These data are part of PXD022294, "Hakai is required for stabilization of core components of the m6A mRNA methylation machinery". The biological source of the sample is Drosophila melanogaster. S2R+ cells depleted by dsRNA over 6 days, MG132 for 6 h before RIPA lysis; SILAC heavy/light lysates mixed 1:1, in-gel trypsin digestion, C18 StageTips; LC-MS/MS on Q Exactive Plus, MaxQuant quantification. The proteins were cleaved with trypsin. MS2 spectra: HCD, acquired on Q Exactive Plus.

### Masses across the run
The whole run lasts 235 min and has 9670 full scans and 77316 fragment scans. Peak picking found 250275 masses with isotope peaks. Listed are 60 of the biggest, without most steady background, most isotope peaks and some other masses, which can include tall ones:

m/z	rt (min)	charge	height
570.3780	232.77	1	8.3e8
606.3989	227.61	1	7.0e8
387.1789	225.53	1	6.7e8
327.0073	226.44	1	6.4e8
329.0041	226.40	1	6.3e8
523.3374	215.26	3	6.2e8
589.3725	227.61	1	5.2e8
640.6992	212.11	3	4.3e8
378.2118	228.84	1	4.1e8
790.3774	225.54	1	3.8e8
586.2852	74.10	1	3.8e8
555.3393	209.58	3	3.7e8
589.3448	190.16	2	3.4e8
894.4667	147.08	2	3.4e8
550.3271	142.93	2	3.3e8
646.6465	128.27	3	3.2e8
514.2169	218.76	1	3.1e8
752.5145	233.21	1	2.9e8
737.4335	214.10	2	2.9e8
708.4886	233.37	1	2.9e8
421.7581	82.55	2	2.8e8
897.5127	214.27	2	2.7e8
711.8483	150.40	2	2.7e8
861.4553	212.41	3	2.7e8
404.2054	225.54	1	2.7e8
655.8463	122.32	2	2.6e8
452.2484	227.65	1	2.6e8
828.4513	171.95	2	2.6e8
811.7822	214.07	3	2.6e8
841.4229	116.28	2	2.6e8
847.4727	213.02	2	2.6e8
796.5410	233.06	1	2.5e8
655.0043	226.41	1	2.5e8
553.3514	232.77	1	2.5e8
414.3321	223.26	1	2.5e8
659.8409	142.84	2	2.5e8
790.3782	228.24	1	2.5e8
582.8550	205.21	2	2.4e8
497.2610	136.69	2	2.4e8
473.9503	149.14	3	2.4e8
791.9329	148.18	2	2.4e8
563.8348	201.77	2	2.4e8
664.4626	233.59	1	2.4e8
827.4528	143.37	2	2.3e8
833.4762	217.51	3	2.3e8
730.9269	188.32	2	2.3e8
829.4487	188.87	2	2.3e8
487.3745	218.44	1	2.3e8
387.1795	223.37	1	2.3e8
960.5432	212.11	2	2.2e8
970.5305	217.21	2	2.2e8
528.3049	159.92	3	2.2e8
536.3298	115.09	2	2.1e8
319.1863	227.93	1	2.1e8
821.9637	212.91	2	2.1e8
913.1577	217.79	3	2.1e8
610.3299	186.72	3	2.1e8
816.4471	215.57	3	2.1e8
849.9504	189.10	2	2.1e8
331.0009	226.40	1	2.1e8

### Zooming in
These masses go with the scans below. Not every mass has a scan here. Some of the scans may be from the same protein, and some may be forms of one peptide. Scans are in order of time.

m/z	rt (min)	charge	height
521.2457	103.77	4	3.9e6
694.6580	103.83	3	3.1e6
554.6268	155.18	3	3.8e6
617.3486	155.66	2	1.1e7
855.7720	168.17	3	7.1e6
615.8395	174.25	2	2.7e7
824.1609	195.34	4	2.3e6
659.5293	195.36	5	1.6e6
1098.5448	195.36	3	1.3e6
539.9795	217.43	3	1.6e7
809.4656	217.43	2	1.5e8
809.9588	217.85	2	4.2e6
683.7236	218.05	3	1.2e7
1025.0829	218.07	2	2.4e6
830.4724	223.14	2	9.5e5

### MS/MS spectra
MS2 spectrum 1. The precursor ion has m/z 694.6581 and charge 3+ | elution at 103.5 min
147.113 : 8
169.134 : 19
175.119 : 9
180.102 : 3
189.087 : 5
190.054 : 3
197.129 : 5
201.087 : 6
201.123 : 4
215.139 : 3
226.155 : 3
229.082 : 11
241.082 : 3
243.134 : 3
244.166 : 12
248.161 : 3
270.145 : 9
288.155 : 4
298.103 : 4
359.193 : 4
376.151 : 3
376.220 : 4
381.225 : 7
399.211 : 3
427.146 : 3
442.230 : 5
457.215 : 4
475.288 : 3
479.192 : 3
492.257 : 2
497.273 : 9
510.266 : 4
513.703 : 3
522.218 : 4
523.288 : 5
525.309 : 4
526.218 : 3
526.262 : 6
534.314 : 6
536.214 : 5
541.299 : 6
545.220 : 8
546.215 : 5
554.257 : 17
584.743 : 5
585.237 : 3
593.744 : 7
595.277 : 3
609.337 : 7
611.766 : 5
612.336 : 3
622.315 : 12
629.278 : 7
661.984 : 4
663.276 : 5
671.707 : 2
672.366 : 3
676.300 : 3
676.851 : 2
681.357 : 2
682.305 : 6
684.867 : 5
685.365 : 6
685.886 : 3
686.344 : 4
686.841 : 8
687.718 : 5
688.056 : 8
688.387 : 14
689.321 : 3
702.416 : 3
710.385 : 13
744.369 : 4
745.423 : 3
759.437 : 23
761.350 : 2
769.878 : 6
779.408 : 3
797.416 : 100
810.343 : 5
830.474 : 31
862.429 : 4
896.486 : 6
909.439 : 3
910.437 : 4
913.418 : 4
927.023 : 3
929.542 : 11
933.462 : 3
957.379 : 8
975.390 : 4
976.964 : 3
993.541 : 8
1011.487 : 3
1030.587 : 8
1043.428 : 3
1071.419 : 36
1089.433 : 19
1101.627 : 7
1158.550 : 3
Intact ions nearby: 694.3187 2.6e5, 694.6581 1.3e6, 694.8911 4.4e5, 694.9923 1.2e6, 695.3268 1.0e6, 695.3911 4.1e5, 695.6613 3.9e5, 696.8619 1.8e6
Assigned peaks: 147.113 -> y1 +K, 244.166 -> y2 +P, 381.225 -> y3 +H, 510.266 -> y4 +E, 609.337 -> y5 +V, 710.385 -> y6 +T, 797.416 -> y7 +S, 399.211 -> y7^2, 896.486 -> y8 +V, 993.541 -> y9 +P, 497.273 -> y9^2, 769.878 -> y13^2, 976.964 -> y17^2, 975.390 -> b8, 1089.433 -> b9 +N, 545.220 -> b9^2, 593.744 -> b10^2 +P, 226.155 -> y2-H2O, 492.257 -> y4-H2O, 779.408 -> y7-H2O, 298.103 -> b3-H2O, 427.146 -> b4-H2O, 526.218 -> b5-H2O, 663.276 -> b6-H2O, 810.343 -> b7-H2O, 957.379 -> b8-H2O, 479.192 -> b8-H2O^2, 1071.419 -> b9-H2O, 536.214 -> b9-H2O^2, 584.743 -> b10-H2O^2, 585.237 -> b10-NH3^2, 169.134 -> int. PV-CO, 197.129 -> int. PV, 201.123 -> int. TV, 546.215 -> int. HFM[Oxidation]N
Candidate: EGEEVHFM[Oxidation]NPVSTVEHPK (very strong)
Source protein: Dynein heavy chain, cytoplasmic (Dhc64C, P37276)
Likely also present: TSVATVAGGAVVGATK, 2+, precursor 694.89. Ions: 189.087 -> b2, 248.161 -> y2, 288.155 -> b3, 359.193 -> b4, 376.220 -> y4, 475.288 -> y5, 702.416 -> y8, 759.437 -> y9, 830.474 -> y10, 929.542 -> y11, 1030.587 -> y12, 1101.627 -> y13

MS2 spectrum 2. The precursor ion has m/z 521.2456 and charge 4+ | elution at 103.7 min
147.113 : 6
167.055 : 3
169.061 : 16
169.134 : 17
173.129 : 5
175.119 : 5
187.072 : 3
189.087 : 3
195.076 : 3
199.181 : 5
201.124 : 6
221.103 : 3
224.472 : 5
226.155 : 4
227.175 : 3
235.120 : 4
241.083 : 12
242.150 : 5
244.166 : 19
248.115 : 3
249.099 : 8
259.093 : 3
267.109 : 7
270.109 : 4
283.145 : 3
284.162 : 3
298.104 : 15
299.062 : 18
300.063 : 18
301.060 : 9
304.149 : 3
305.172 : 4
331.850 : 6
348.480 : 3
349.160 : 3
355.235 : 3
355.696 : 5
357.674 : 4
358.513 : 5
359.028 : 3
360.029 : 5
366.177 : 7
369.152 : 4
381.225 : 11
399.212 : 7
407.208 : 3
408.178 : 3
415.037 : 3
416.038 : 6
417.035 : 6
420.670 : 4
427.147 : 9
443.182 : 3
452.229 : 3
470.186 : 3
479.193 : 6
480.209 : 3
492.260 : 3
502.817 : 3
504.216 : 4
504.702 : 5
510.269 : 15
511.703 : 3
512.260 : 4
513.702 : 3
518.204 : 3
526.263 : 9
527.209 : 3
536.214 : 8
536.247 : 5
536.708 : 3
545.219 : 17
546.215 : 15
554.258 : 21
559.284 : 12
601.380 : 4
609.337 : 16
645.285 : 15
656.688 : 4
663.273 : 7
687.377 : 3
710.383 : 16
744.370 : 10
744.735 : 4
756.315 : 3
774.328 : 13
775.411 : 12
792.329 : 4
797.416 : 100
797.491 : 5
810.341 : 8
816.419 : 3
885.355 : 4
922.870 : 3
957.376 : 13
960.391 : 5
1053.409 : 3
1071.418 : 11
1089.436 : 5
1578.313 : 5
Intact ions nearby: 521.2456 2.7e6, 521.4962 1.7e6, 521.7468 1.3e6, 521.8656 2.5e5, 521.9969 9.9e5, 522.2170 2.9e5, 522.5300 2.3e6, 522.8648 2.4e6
The same neutral mass as scan 1, in a different charge state and at about the same time. Shared peaks include that scan's y1, y2, y3, y4, y5, y6, y7 and y7^2.
Assigned peaks: 147.113 -> y1 +K, 244.166 -> y2 +P, 381.225 -> y3 +H, 510.269 -> y4 +E, 609.337 -> y5 +V, 305.172 -> y5^2, 710.383 -> y6 +T, 355.696 -> y6^2, 797.416 -> y7 +S, 399.212 -> y7^2, 331.850 -> y9^3 +PV, 187.072 -> b2 +EG, 1089.436 -> b9, 545.219 -> b9^2, 226.155 -> y2-H2O, 492.260 -> y4-H2O, 169.061 -> b2-H2O, 298.104 -> b3-H2O, 427.147 -> b4-H2O, 663.273 -> b6-H2O, 810.341 -> b7-H2O, 957.376 -> b8-H2O, 479.193 -> b8-H2O^2, 1071.418 -> b9-H2O, 536.214 -> b9-H2O^2, 536.708 -> b9-NH3^2, 173.129 -> int. TV-CO, 189.087 -> int. ST, 201.124 -> int. TV, 235.120 -> int. HP, 241.083 -> int. EE-H2O, 249.099 -> int. EH-H2O, 259.093 -> int. EE, 267.109 -> int. EH, 284.162 -> int. PVS, 366.177 -> int. EVH, 546.215 -> int. HFM[Oxidation]N
Candidate: EGEEVHFM[Oxidation]NPVSTVEHPK (very strong)
Source protein: Dynein heavy chain, cytoplasmic (Dhc64C, P37276)

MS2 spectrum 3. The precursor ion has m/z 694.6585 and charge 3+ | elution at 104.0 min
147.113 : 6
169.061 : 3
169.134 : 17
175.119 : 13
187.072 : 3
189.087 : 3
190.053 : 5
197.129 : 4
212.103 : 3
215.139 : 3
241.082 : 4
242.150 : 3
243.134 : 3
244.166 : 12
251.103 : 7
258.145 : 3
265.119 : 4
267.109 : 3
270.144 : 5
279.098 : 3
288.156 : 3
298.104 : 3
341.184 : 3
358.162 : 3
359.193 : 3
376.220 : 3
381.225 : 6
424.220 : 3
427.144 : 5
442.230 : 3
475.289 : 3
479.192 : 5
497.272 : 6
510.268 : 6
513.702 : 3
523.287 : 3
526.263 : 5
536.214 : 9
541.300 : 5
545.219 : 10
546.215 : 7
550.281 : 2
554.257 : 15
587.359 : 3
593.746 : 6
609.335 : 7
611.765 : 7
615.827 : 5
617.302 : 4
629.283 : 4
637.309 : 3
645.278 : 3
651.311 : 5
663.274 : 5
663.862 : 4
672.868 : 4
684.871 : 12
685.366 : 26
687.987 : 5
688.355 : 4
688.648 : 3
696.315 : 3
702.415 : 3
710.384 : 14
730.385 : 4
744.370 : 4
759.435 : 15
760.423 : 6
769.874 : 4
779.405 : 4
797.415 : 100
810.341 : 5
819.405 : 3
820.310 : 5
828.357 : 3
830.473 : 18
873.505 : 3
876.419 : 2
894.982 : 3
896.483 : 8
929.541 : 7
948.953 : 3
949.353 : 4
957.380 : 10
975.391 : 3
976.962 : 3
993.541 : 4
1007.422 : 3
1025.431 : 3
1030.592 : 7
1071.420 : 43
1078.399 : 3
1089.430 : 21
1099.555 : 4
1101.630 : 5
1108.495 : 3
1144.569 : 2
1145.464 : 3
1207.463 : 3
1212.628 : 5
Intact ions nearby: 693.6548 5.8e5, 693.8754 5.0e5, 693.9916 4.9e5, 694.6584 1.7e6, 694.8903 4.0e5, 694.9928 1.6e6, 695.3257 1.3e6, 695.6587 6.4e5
Same neutral mass as scan 2, in a different charge state and at about the same time. The peaks in common include scan 2's b9^2, y1, y2, y3, y4, y5, y6 and y7.
Assigned peaks: 147.113 -> y1 +K, 244.166 -> y2 +P, 381.225 -> y3 +H, 510.268 -> y4 +E, 609.335 -> y5 +V, 710.384 -> y6 +T, 797.415 -> y7 +S, 896.483 -> y8 +V, 993.541 -> y9 +P, 497.272 -> y9^2, 769.874 -> y13^2, 819.405 -> y14^2 +V, 976.962 -> y17^2 +GEE, 187.072 -> b2 +EG, 828.357 -> b7, 975.391 -> b8 +M[Oxidation], 1089.430 -> b9 +N, 545.219 -> b9^2, 593.746 -> b10^2 +P, 779.405 -> y7-H2O, 169.061 -> b2-H2O, 298.104 -> b3-H2O, 427.144 -> b4-H2O, 663.274 -> b6-H2O, 810.341 -> b7-H2O, 957.380 -> b8-H2O, 479.192 -> b8-H2O^2, 1025.431 -> b9-CH4SO, 1071.420 -> b9-H2O, 536.214 -> b9-H2O^2, 169.134 -> int. PV-CO, 189.087 -> int. ST, 197.129 -> int. PV, 212.103 -> int. NP, 267.109 -> int. EH, 270.144 -> int. VST-H2O, 288.156 -> int. VST, 358.162 -> int. EEV, 546.215 -> int. HFM[Oxidation]N
Candidate: EGEEVHFM[Oxidation]NPVSTVEHPK (very strong)
Source protein: Dynein heavy chain, cytoplasmic (Dhc64C, P37276)

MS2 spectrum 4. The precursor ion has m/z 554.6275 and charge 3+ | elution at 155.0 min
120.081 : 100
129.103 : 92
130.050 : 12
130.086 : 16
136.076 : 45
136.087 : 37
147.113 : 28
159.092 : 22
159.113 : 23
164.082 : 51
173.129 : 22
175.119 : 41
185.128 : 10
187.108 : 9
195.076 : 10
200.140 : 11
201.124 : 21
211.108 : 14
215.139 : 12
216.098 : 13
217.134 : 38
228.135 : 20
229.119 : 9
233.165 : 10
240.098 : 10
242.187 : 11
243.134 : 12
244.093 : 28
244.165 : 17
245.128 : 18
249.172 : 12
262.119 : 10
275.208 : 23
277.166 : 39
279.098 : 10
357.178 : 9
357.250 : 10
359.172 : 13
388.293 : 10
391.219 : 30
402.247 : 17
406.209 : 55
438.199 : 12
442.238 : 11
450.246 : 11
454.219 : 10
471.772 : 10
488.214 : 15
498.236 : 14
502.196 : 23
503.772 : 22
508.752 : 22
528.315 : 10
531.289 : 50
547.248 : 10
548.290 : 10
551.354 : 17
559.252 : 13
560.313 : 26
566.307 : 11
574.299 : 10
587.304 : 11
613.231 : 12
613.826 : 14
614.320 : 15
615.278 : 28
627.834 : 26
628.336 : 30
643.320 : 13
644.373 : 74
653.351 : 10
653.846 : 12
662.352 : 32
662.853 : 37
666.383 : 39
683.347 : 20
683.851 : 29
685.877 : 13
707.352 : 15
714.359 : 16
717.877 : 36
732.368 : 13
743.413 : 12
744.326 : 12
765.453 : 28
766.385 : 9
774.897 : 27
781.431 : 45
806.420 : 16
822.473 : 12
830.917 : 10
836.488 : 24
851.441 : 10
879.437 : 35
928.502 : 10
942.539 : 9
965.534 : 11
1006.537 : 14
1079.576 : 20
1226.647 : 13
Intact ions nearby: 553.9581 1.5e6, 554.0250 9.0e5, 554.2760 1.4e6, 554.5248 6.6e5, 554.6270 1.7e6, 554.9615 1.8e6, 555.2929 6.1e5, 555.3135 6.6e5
Assigned peaks: 175.119 -> y1 +R, 707.352 -> y5, 806.420 -> y6 +V, 1006.537 -> y8 +SL, 503.772 -> y8^2, 560.313 -> y9^2 +L, 653.351 -> y10^2 +W, 717.877 -> y11^2 +E, 774.897 -> y12^2 +N, 228.135 -> b2 +IN, 357.178 -> b3 +E, 942.539 -> y8-CH4SO, 471.772 -> y8-CH4SO^2, 528.315 -> y9-CH4SO^2, 685.877 -> y11-CH4SO^2, 766.385 -> y12-NH3^2, 211.108 -> b2-NH3, 662.352 -> b11-NH3^2, 200.140 -> a2, 159.092 -> immonium W, 662.853 -> b11-NH3^2 iso1
Candidate: INEWLSLVEKQM[Oxidation]R (very strong)
Source protein: Dynein heavy chain, cytoplasmic (Dhc64C, P37276)
Likely also present: EM[Oxidation]KDLEQPFNEAVDYLKK, 4+, precursor 554.02. Ions: 147.113 -> y1, 275.208 -> y2, 388.293 -> y3, 551.354 -> y4, 666.383 -> y5, 765.453 -> y6, 836.488 -> y7, 965.534 -> y8, 1079.576 -> y9, 1226.647 -> y10

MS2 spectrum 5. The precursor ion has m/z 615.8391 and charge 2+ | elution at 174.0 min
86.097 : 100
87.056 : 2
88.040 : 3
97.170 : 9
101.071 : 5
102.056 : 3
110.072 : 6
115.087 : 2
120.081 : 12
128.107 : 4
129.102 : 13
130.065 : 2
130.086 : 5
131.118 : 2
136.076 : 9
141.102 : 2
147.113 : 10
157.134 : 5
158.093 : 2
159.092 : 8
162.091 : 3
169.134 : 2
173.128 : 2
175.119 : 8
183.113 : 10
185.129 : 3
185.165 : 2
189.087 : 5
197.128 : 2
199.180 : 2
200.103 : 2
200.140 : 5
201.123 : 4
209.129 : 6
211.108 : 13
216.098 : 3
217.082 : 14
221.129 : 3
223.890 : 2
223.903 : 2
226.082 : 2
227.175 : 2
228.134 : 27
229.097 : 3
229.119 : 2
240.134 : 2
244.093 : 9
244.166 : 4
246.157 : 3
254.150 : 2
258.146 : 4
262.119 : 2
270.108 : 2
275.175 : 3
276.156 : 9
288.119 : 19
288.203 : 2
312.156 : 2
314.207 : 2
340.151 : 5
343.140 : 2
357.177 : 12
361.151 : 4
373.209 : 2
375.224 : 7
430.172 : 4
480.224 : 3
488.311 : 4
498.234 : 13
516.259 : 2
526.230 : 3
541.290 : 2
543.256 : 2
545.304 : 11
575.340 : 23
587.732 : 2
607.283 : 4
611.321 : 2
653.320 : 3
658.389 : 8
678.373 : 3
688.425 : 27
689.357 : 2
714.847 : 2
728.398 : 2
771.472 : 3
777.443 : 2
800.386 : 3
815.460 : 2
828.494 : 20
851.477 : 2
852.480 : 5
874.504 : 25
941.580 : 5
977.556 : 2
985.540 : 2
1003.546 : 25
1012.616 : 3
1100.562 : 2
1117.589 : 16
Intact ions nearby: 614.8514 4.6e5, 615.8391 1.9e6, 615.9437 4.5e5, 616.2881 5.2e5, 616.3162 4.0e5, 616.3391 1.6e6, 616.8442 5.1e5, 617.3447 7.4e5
Against scan 4, the neutral mass is about 431.20 Da lighter. The peaks in common include scan 4's b2 and b3. Moved by the same mass: that scan's y5 to 276.156 (y2 here), y6 to 375.224 (y3 here), y8 to 575.340 (y5 here).
Assigned peaks: 147.113 -> y1 +K, 276.156 -> y2 +E, 375.224 -> y3 +V, 488.311 -> y4 +L, 575.340 -> y5 +S, 688.425 -> y6 +L, 874.504 -> y7 +W, 1003.546 -> y8 +E, 1117.589 -> y9 +N, 228.134 -> b2 +IN, 357.177 -> b3 +E, 543.256 -> b4 +W, 129.102 -> y1-H2O, 130.086 -> y1-NH3, 258.146 -> y2-H2O, 985.540 -> y8-H2O, 1100.562 -> y9-NH3, 211.108 -> b2-NH3, 340.151 -> b3-NH3, 526.230 -> b4-NH3, 200.140 -> a2, 173.128 -> int. LS-CO, 183.113 -> int. LS-H2O, 201.123 -> int. LS, 216.098 -> int. NE-CO, 226.082 -> int. NE-H2O, 229.119 -> int. VE, 244.093 -> int. NE, 314.207 -> int. LSL, 430.172 -> int. NEW, 86.097 -> immonium L/I, 87.056 -> immonium N, 102.056 -> immonium E, 159.092 -> immonium W
Candidate: INEWLSLVEK (very strong)
Source protein: Dynein heavy chain, cytoplasmic (Dhc64C, P37276)

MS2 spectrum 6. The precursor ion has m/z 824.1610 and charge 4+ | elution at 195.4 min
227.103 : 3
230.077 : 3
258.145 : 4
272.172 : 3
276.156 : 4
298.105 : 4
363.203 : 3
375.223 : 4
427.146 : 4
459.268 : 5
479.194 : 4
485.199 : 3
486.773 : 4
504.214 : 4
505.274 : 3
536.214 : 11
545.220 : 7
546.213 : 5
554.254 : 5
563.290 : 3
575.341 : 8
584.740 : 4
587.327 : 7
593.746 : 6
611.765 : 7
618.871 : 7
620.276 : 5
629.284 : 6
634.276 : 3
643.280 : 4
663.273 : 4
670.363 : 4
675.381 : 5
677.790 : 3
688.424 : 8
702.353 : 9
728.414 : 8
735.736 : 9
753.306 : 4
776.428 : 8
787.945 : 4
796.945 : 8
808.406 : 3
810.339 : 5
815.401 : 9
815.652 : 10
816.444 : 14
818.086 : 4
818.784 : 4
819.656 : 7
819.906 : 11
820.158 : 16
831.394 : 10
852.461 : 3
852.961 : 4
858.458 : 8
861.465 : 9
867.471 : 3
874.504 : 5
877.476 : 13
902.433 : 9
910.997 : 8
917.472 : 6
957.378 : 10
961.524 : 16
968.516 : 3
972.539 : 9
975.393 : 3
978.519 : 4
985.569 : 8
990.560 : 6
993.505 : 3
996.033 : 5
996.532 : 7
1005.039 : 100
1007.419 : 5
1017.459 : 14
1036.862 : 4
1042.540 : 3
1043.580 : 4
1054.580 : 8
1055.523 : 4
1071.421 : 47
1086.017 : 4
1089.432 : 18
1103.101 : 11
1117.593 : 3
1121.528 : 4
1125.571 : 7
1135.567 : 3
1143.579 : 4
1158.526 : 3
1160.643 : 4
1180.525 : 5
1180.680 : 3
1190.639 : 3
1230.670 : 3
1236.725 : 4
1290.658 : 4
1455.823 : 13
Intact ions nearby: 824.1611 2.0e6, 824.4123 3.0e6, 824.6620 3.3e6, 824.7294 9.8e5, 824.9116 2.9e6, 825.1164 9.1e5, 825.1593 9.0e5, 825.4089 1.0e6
Against scan 3, the neutral mass is about 1211.66 Da heavier. Shared peaks include that scan's b8, b9, b9^2 and b10^2. Moved by the same mass, divided by the ion's charge: that scan's y2 to 1455.823 (y12 here), y9^2 to 1103.101 (y19^2 here).
Assigned peaks: 276.156 -> y2 +EK, 375.223 -> y3 +V, 575.341 -> y5 +SL, 688.424 -> y6 +L, 874.504 -> y7 +W, 1117.593 -> y9 +NE, 1230.670 -> y10 +I, 1455.823 -> y12 +PK, 728.414 -> y12^2, 796.945 -> y13^2 +H, 861.465 -> y14^2 +E, 910.997 -> y15^2 +V, 961.524 -> y16^2 +T, 1005.039 -> y17^2 +S, 670.363 -> y17^3, 1054.580 -> y18^2 +V, 1103.101 -> y19^2 +P, 735.736 -> y19^3, 917.472 -> y23^3, 993.505 -> y25^3 +EV, 1055.523 -> y27^3 +GE, 975.393 -> b8, 1089.432 -> b9 +N, 545.220 -> b9^2, 593.746 -> b10^2 +P, 643.280 -> b11^2 +V, 258.145 -> y2-H2O, 787.945 -> y13-H2O^2, 852.461 -> y14-H2O^2, 996.033 -> y17-H2O^2, 996.532 -> y17-NH3^2, 298.105 -> b3-H2O, 427.146 -> b4-H2O, 663.273 -> b6-H2O, 810.339 -> b7-H2O, 957.378 -> b8-H2O, 479.194 -> b8-H2O^2, 1071.421 -> b9-H2O, 536.214 -> b9-H2O^2, 584.740 -> b10-H2O^2, 634.276 -> b11-H2O^2, 677.790 -> b12-H2O^2, 819.656 -> p-H2O^4, 819.906 -> p-NH3^4, 546.213 -> int. HFM[Oxidation]N, 820.158 -> p-NH3^4 iso1, 852.961 -> y14-H2O^2 iso1
Candidate: EGEEVHFM[Oxidation]NPVSTVEHPKINEWLSLVEK (very strong)
Source protein: Dynein heavy chain, cytoplasmic (Dhc64C, P37276)
Likely also present: AFTFHVLPETFYDAEDQGNLR, 3+, precursor 824.06. Ions: 459.268 -> y4, 587.327 -> y5, 702.353 -> y6, 816.444 -> b7, 831.394 -> y7, 902.433 -> y8, 1017.459 -> y9, 1042.540 -> b9, 1143.579 -> b10, 1180.525 -> y10, 1290.658 -> b11

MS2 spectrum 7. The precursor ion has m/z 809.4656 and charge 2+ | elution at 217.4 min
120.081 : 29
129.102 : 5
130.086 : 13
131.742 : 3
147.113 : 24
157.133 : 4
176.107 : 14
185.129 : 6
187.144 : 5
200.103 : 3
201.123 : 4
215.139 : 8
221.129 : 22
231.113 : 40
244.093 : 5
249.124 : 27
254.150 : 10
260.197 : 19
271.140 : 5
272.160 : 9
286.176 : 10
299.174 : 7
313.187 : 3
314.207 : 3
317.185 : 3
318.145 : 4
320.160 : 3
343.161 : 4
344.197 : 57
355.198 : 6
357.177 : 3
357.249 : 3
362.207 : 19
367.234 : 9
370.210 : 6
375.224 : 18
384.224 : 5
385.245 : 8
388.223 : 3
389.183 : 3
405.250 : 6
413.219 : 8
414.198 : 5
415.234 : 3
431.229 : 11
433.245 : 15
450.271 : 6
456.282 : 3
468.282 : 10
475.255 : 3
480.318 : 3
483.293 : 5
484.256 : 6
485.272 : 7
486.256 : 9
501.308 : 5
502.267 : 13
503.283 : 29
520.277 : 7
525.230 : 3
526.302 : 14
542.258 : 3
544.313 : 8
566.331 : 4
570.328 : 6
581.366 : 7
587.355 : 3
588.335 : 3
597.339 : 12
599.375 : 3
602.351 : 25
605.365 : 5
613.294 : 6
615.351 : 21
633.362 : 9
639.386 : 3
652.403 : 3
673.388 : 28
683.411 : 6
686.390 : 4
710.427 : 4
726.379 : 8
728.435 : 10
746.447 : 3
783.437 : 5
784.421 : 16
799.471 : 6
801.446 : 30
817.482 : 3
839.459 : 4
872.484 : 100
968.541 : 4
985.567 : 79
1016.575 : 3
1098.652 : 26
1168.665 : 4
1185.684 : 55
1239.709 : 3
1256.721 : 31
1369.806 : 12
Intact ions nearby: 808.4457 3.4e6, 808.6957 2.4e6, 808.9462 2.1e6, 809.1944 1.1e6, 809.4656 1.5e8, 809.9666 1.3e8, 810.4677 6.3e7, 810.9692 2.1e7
Assigned peaks: 147.113 -> y1 +K, 260.197 -> y2 +I, 375.224 -> y3 +D, 503.283 -> y4 +Q, 602.351 -> y5 +V, 673.388 -> y6 +A, 801.446 -> y7 +Q, 872.484 -> y8 +A, 985.567 -> y9 +L, 1098.652 -> y10 +L, 1185.684 -> y11 +S, 1256.721 -> y12 +A, 1369.806 -> y13 +L, 249.124 -> b2 +FT, 362.207 -> b3 +L, 433.245 -> b4 +A, 520.277 -> b5 +S, 633.362 -> b6 +L, 746.447 -> b7 +L, 817.482 -> b8 +A, 1016.575 -> b10 +QA, 129.102 -> y1-H2O, 130.086 -> y1-NH3, 485.272 -> y4-H2O, 486.256 -> y4-NH3, 783.437 -> y7-H2O, 784.421 -> y7-NH3, 968.541 -> y9-NH3, 1168.665 -> y11-NH3, 231.113 -> b2-H2O, 344.197 -> b3-H2O, 415.234 -> b4-H2O, 502.267 -> b5-H2O, 615.351 -> b6-H2O, 728.435 -> b7-H2O, 799.471 -> b8-H2O, 221.129 -> a2, 405.250 -> a4, 605.365 -> a6, 157.133 -> int. LA-CO, 185.129 -> int. LA, 187.144 -> int. TL-CO, 200.103 -> int. AQ, 201.123 -> int. SL, 215.139 -> int. TL, 244.093 -> int. QD, 254.150 -> int. LAS-H2O, 271.140 -> int. AQA, 272.160 -> int. LAS, 286.176 -> int. TLA, 299.174 -> int. QAV, 313.187 -> int. LAQ, 314.207 -> int. SLL, 343.161 -> int. VQD, 357.177 -> int. QDI, 370.210 -> int. AQAV, 384.224 -> int. LAQA, 385.245 -> int. LASL, 414.198 -> int. AVQD, 120.081 -> immonium F
Candidate: FTLASLLAQAVQDIK (very strong)
Source protein: Dynein heavy chain, cytoplasmic (Dhc64C, P37276)

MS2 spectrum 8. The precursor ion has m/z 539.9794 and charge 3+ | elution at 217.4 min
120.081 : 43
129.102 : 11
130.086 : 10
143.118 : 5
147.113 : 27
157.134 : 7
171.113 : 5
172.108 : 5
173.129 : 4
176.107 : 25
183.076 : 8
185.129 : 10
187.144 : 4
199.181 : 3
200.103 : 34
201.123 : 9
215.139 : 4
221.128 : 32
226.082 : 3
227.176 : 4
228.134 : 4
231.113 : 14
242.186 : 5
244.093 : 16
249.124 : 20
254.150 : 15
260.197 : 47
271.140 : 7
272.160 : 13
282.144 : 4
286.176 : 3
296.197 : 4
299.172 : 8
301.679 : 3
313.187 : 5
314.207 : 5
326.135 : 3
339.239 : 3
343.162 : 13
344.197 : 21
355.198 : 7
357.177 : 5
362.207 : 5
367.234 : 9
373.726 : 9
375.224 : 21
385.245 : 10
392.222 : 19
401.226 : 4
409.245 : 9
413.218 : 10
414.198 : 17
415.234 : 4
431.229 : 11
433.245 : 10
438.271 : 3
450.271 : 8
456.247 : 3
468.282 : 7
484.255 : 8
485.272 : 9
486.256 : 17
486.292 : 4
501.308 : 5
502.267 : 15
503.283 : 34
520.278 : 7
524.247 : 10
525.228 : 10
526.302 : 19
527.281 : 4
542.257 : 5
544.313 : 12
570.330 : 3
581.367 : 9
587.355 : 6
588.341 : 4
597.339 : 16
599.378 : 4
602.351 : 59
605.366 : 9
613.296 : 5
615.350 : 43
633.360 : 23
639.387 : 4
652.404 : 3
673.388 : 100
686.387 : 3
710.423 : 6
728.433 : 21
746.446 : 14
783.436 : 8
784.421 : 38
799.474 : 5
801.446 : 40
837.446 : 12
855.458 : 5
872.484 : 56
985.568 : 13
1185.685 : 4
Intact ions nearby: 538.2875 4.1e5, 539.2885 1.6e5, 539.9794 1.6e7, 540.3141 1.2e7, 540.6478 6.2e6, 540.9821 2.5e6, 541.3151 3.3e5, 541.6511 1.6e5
Same neutral mass as scan 7, at another charge and at about the same time. Shared peaks include that scan's y3, y4, y5, y6, y7, y8, y9 and y11.
Assigned peaks: 147.113 -> y1 +K, 260.197 -> y2 +I, 375.224 -> y3 +D, 503.283 -> y4 +Q, 602.351 -> y5 +V, 301.679 -> y5^2, 673.388 -> y6 +A, 801.446 -> y7 +Q, 401.226 -> y7^2, 872.484 -> y8 +A, 985.568 -> y9 +L, 1185.685 -> y11 +SL, 249.124 -> b2 +FT, 362.207 -> b3 +L, 433.245 -> b4 +A, 520.278 -> b5 +S, 633.360 -> b6 +L, 746.446 -> b7 +L, 129.102 -> y1-H2O, 130.086 -> y1-NH3, 242.186 -> y2-H2O, 485.272 -> y4-H2O, 486.256 -> y4-NH3, 783.436 -> y7-H2O, 784.421 -> y7-NH3, 392.222 -> y7-H2O^2, 855.458 -> y8-NH3, 231.113 -> b2-H2O, 344.197 -> b3-H2O, 415.234 -> b4-H2O, 502.267 -> b5-H2O, 615.350 -> b6-H2O, 728.433 -> b7-H2O, 799.474 -> b8-H2O, 221.128 -> a2, 605.366 -> a6, 143.118 -> int. AV-CO, 157.134 -> int. LA-CO, 171.113 -> int. AV, 172.108 -> int. AQ-CO, 173.129 -> int. SL-CO, 185.129 -> int. LA, 187.144 -> int. TL-CO, 199.181 -> int. LL-CO, 200.103 -> int. AQ, 201.123 -> int. SL, 215.139 -> int. TL, 227.176 -> int. LL, 228.134 -> int. VQ, 244.093 -> int. QD, 254.150 -> int. LAS-H2O, 271.140 -> int. AQA, 272.160 -> int. LAS, 286.176 -> int. TLA, 296.197 -> int. SLL-H2O, 299.172 -> int. QAV, 313.187 -> int. LAQ, 314.207 -> int. SLL, 343.162 -> int. VQD, 357.177 -> int. QDI, 385.245 -> int. LASL, 414.198 -> int. AVQD, 456.247 -> int. VQDI, 120.081 -> immonium F
Candidate: FTLASLLAQAVQDIK (very strong)
Source protein: Dynein heavy chain, cytoplasmic (Dhc64C, P37276)

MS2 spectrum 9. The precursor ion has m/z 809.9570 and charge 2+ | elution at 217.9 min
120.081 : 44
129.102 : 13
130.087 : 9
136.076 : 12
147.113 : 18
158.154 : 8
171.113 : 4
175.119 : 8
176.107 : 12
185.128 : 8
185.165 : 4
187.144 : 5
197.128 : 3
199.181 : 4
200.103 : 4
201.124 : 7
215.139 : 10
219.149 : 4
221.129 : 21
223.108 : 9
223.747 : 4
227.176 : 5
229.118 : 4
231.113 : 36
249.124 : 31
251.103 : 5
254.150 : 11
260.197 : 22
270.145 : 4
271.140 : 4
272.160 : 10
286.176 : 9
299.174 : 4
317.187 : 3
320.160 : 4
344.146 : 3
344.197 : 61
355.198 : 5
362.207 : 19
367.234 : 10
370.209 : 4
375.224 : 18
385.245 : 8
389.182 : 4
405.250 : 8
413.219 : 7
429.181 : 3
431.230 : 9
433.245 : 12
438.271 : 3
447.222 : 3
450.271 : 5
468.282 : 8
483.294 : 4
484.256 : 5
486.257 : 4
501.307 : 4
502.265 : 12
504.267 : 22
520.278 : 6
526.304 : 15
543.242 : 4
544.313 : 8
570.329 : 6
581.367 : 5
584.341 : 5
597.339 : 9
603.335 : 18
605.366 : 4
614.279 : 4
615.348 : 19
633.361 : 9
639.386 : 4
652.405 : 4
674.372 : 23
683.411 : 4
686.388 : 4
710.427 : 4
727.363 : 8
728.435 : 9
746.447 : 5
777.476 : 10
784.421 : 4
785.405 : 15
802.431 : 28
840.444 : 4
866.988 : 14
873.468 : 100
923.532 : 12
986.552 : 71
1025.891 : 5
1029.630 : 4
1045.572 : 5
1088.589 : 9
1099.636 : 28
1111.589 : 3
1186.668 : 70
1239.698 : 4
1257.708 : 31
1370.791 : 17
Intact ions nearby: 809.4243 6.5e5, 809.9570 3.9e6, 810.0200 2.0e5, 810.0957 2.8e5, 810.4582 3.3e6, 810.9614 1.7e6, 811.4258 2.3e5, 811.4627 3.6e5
Relative to scan 7, this peptide measures about 0.98 Da heavier. Recurring here: scan 7's b3, b4, b5, b6, b7, y1, y2 and y3. Shifted by that mass: scan 7's y4 to 504.267, y5 to 603.335, y6 to 674.372, y7 to 802.431, y8 to 873.468.
Assigned peaks: 147.113 -> y1 +K, 260.197 -> y2 +I, 375.224 -> y3 +D, 504.267 -> y4 +Q[Deamidated], 603.335 -> y5 +V, 674.372 -> y6 +A, 802.431 -> y7 +Q, 873.468 -> y8 +A, 986.552 -> y9 +L, 1099.636 -> y10 +L, 1186.668 -> y11 +S, 1257.708 -> y12 +A, 1370.791 -> y13 +L, 249.124 -> b2 +FT, 362.207 -> b3 +L, 433.245 -> b4 +A, 520.278 -> b5 +S, 633.361 -> b6 +L, 746.447 -> b7 +L, 129.102 -> y1-H2O, 130.087 -> y1-NH3, 486.257 -> y4-H2O, 784.421 -> y7-H2O, 785.405 -> y7-NH3, 1239.698 -> y12-H2O, 231.113 -> b2-H2O, 344.197 -> b3-H2O, 502.265 -> b5-H2O, 615.348 -> b6-H2O, 728.435 -> b7-H2O, 221.129 -> a2, 405.250 -> a4, 605.366 -> a6, 171.113 -> int. AV, 185.128 -> int. LA, 187.144 -> int. TL-CO, 197.128 -> int. TL-H2O, 199.181 -> int. LL-CO, 200.103 -> int. AQ, 201.124 -> int. SL, 215.139 -> int. TL, 227.176 -> int. LL, 229.118 -> int. VQ[Deamidated], 254.150 -> int. LAS-H2O, 271.140 -> int. AQA, 272.160 -> int. LAS, 286.176 -> int. TLA, 299.174 -> int. QAV, 344.146 -> int. VQ[Deamidated]D, 370.209 -> int. AQAV, 385.245 -> int. LASL, 120.081 -> immonium F
Candidate: FTLASLLAQAVQ[Deamidated]DIK (very strong)
Source protein: Dynein heavy chain, cytoplasmic (Dhc64C, P37276)

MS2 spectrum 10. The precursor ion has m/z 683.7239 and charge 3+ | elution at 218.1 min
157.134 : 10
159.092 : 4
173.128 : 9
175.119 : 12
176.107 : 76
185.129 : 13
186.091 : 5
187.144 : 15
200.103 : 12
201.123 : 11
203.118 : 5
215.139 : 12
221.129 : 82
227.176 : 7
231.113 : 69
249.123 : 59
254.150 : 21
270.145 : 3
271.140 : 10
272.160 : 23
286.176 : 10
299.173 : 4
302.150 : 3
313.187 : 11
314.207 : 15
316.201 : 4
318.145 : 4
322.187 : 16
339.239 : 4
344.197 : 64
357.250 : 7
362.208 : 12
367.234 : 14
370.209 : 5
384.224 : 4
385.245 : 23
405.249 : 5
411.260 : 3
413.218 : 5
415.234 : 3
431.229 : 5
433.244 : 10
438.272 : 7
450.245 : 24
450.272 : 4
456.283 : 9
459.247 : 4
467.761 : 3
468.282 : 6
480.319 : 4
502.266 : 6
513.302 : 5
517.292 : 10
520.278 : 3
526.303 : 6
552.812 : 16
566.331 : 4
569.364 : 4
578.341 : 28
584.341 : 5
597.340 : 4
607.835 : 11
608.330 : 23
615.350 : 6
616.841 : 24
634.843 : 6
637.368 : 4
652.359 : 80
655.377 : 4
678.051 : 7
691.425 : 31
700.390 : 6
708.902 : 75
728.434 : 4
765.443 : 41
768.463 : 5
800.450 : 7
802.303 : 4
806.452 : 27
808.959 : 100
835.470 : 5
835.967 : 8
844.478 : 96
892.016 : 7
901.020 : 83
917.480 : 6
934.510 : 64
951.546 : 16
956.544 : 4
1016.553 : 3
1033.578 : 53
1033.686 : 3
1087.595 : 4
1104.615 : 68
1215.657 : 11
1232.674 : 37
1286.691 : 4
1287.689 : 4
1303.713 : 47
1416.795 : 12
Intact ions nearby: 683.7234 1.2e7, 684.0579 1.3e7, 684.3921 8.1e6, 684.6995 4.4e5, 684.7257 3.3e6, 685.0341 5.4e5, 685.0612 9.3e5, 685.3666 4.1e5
Relative to scan 7, this peptide measures about 431.23 Da heavier. The peaks in common include scan 7's b2, b3, b4 and b5. Shifted by that mass: that scan's y1 to 578.341 (y4 here), y2 to 691.425 (y5 here), y3 to 806.452 (y6 here), y4 to 934.510 (y7 here), y5 to 1033.578 (y8 here).
Assigned peaks: 175.119 -> y1 +R, 322.187 -> y2 +F, 450.245 -> y3 +Q, 578.341 -> y4 +K, 691.425 -> y5 +I, 806.452 -> y6 +D, 934.510 -> y7 +Q, 467.761 -> y7^2, 1033.578 -> y8 +V, 517.292 -> y8^2, 1104.615 -> y9 +A, 552.812 -> y9^2, 1232.674 -> y10 +Q, 616.841 -> y10^2, 1303.713 -> y11 +A, 652.359 -> y11^2, 1416.795 -> y12 +L, 708.902 -> y12^2, 765.443 -> y13^2 +L, 808.959 -> y14^2 +S, 844.478 -> y15^2 +A, 901.020 -> y16^2 +L, 951.546 -> y17^2 +T, 249.123 -> b2 +FT, 362.208 -> b3 +L, 433.244 -> b4 +A, 520.278 -> b5 +S, 917.480 -> y7-NH3, 459.247 -> y7-NH3^2, 1016.553 -> y8-NH3, 1087.595 -> y9-NH3, 1215.657 -> y10-NH3, 607.835 -> y10-H2O^2, 608.330 -> y10-NH3^2, 1286.691 -> y11-NH3, 700.390 -> y12-NH3^2, 835.470 -> y15-H2O^2, 835.967 -> y15-NH3^2, 892.016 -> y16-H2O^2, 231.113 -> b2-H2O, 344.197 -> b3-H2O, 415.234 -> b4-H2O, 502.266 -> b5-H2O, 615.350 -> b6-H2O, 728.434 -> b7-H2O, 221.129 -> a2, 405.249 -> a4, 678.051 -> p-NH3^3, 157.134 -> int. LA-CO, 173.128 -> int. SL-CO, 185.129 -> int. LA, 187.144 -> int. TL-CO, 200.103 -> int. AQ, 201.123 -> int. SL, 215.139 -> int. TL, 227.176 -> int. LL, 254.150 -> int. LAS-H2O, 271.140 -> int. AQA, 272.160 -> int. LAS, 286.176 -> int. TLA, 299.173 -> int. QAV, 313.187 -> int. LAQ, 314.207 -> int. SLL, 370.209 -> int. AQAV, 384.224 -> int. LAQA, 385.245 -> int. LASL, 1287.689 -> y11-NH3 iso1
Candidate: FTLASLLAQAVQDIKQFR (very strong)
Source protein: Dynein heavy chain, cytoplasmic (Dhc64C, P37276)

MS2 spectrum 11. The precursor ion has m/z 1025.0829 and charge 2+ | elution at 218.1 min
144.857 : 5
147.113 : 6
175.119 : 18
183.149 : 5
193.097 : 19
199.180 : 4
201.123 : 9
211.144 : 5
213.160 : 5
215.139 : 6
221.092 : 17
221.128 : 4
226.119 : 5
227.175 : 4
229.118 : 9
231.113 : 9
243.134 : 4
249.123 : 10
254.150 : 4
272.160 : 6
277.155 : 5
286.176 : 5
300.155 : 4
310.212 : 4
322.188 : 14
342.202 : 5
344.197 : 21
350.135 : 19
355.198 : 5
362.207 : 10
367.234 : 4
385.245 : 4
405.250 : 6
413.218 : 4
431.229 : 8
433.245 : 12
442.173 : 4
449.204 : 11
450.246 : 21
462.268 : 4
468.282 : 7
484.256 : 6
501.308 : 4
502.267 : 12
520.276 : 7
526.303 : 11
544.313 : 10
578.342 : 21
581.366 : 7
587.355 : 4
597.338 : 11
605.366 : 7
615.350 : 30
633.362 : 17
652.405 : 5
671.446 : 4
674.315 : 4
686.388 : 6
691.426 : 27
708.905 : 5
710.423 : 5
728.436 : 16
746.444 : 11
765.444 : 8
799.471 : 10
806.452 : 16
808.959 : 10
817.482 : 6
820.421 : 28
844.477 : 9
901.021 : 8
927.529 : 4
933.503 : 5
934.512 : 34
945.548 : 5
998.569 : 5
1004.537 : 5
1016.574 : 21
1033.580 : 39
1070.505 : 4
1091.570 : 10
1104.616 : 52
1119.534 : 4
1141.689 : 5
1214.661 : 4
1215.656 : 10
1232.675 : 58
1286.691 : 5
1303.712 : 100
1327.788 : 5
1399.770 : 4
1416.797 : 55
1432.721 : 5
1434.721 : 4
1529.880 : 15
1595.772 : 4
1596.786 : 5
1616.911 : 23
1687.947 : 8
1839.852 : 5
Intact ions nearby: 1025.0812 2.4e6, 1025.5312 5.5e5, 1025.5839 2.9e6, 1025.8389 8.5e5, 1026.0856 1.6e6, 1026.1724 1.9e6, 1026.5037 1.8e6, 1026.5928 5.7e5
Same neutral mass as scan 10, at another charge and at about the same time. Recurring here: that scan's y10, y11, y12, y12^2, y13^2, y14^2, y15^2 and y16^2.
Assigned peaks: 175.119 -> y1 +R, 322.188 -> y2 +F, 450.246 -> y3 +Q, 578.342 -> y4 +K, 691.426 -> y5 +I, 806.452 -> y6 +D, 934.512 -> y7 +Q, 1033.580 -> y8 +V, 1104.616 -> y9 +A, 1232.675 -> y10 +Q, 1303.712 -> y11 +A, 1416.797 -> y12 +L, 708.905 -> y12^2, 1529.880 -> y13 +L, 765.444 -> y13^2, 1616.911 -> y14 +S, 808.959 -> y14^2, 1687.947 -> y15 +A, 844.477 -> y15^2, 901.021 -> y16^2 +L, 249.123 -> b2 +FT, 362.207 -> b3 +L, 433.245 -> b4 +A, 520.276 -> b5 +S, 633.362 -> b6 +L, 746.444 -> b7 +L, 817.482 -> b8 +A, 945.548 -> b9 +Q, 1016.574 -> b10 +A, 1214.661 -> y10-H2O, 1215.656 -> y10-NH3, 1286.691 -> y11-NH3, 1399.770 -> y12-NH3, 231.113 -> b2-H2O, 344.197 -> b3-H2O, 502.267 -> b5-H2O, 615.350 -> b6-H2O, 728.436 -> b7-H2O, 799.471 -> b8-H2O, 927.529 -> b9-H2O, 998.569 -> b10-H2O, 221.128 -> a2, 405.250 -> a4, 605.366 -> a6, 199.180 -> int. LL-CO, 201.123 -> int. SL, 215.139 -> int. TL, 227.175 -> int. LL, 229.118 -> int. DI, 254.150 -> int. LAS-H2O, 272.160 -> int. LAS, 286.176 -> int. TLA, 385.245 -> int. LASL
Candidate: FTLASLLAQAVQDIKQFR (very strong)
Source protein: Dynein heavy chain, cytoplasmic (Dhc64C, P37276)

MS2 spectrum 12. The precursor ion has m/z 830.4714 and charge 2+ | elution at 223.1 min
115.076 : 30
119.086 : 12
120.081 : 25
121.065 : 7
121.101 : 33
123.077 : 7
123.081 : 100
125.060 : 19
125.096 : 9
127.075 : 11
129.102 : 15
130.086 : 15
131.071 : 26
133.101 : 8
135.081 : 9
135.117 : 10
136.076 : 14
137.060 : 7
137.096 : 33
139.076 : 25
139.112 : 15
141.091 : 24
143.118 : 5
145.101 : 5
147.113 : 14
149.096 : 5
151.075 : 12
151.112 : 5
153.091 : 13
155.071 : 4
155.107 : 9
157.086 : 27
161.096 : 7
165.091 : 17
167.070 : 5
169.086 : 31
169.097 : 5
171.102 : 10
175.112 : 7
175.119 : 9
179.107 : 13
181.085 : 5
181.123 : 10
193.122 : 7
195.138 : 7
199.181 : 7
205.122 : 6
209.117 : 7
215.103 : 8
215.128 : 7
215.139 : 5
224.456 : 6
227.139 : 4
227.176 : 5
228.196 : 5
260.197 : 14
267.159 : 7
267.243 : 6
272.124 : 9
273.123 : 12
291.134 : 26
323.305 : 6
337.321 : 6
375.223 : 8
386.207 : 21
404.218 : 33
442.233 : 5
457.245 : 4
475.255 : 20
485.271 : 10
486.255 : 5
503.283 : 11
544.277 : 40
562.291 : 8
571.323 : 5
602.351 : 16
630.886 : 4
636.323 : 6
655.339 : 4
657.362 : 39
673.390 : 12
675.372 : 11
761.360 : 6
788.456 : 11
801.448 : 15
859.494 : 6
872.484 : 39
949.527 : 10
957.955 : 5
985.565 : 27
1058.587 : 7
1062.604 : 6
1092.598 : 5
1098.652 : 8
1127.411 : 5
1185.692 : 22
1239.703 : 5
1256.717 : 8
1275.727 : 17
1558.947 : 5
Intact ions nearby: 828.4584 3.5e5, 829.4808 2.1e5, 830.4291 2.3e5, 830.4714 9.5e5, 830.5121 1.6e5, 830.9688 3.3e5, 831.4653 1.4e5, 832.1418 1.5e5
Relative to scan 7, this peptide measures about 42.01 Da heavier. The peaks in common include that scan's y5, y6, y7, y8, y9, y10, y11 and y12. Moved by the same mass: scan 7's b2 to 291.134, b3 to 404.218, b4 to 475.255, b5 to 562.291, b6 to 675.372.
Assigned peaks: 147.113 -> y1 +K, 260.197 -> y2 +I, 375.223 -> y3 +D, 503.283 -> y4 +Q, 602.351 -> y5 +V, 673.390 -> y6 +A, 801.448 -> y7 +Q, 872.484 -> y8 +A, 985.565 -> y9 +L, 1098.652 -> y10 +L, 1185.692 -> y11 +S, 1256.717 -> y12 +A, 291.134 -> b2 +[Acetyl]-FT, 404.218 -> b3 +L, 475.255 -> b4 +A, 562.291 -> b5 +S, 675.372 -> b6 +L, 788.456 -> b7 +L, 859.494 -> b8 +A, 1058.587 -> b10 +QA, 129.102 -> y1-H2O, 130.086 -> y1-NH3, 485.271 -> y4-H2O, 486.255 -> y4-NH3, 1239.703 -> y12-NH3, 273.123 -> b2-H2O, 386.207 -> b3-H2O, 457.245 -> b4-H2O, 544.277 -> b5-H2O, 657.362 -> b6-H2O, 120.081 -> immonium F
Candidate: [Acetyl]-FTLASLLAQAVQDIK (moderate)
Source protein: Dynein heavy chain, cytoplasmic (Dhc64C, P37276), if the peptide is right

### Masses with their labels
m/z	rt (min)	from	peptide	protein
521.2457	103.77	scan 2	EGEEVHFM[Oxidation]NPVSTVEHPK	Dhc64C
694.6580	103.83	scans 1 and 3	EGEEVHFM[Oxidation]NPVSTVEHPK	Dhc64C
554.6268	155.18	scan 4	INEWLSLVEKQM[Oxidation]R	Dhc64C
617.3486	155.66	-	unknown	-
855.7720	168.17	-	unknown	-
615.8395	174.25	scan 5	INEWLSLVEK	Dhc64C
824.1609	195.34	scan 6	EGEEVHFM[Oxidation]NPVSTVEHPKINEWLSLVEK	Dhc64C
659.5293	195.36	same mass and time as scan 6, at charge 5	EGEEVHFM[Oxidation]NPVSTVEHPKINEWLSLVEK	Dhc64C
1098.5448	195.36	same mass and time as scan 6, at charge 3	EGEEVHFM[Oxidation]NPVSTVEHPKINEWLSLVEK	Dhc64C
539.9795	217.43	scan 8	FTLASLLAQAVQDIK	Dhc64C
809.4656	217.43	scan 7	FTLASLLAQAVQDIK	Dhc64C
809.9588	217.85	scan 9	FTLASLLAQAVQ[Deamidated]DIK	Dhc64C
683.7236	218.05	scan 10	FTLASLLAQAVQDIKQFR	Dhc64C
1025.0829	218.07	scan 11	FTLASLLAQAVQDIKQFR	Dhc64C
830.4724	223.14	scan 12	[Acetyl]-FTLASLLAQAVQDIK (uncertain)	Dhc64C, if the peptide is right

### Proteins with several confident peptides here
- Scans 1, 2, 3, 4, 5, 6, 7, 8, 9, 10 and 11: 6 peptides of Dynein heavy chain, cytoplasmic (Dhc64C, P37276). These scans cover residues 1670-1718 of its 4639 residues. Scan 12 may belong here too.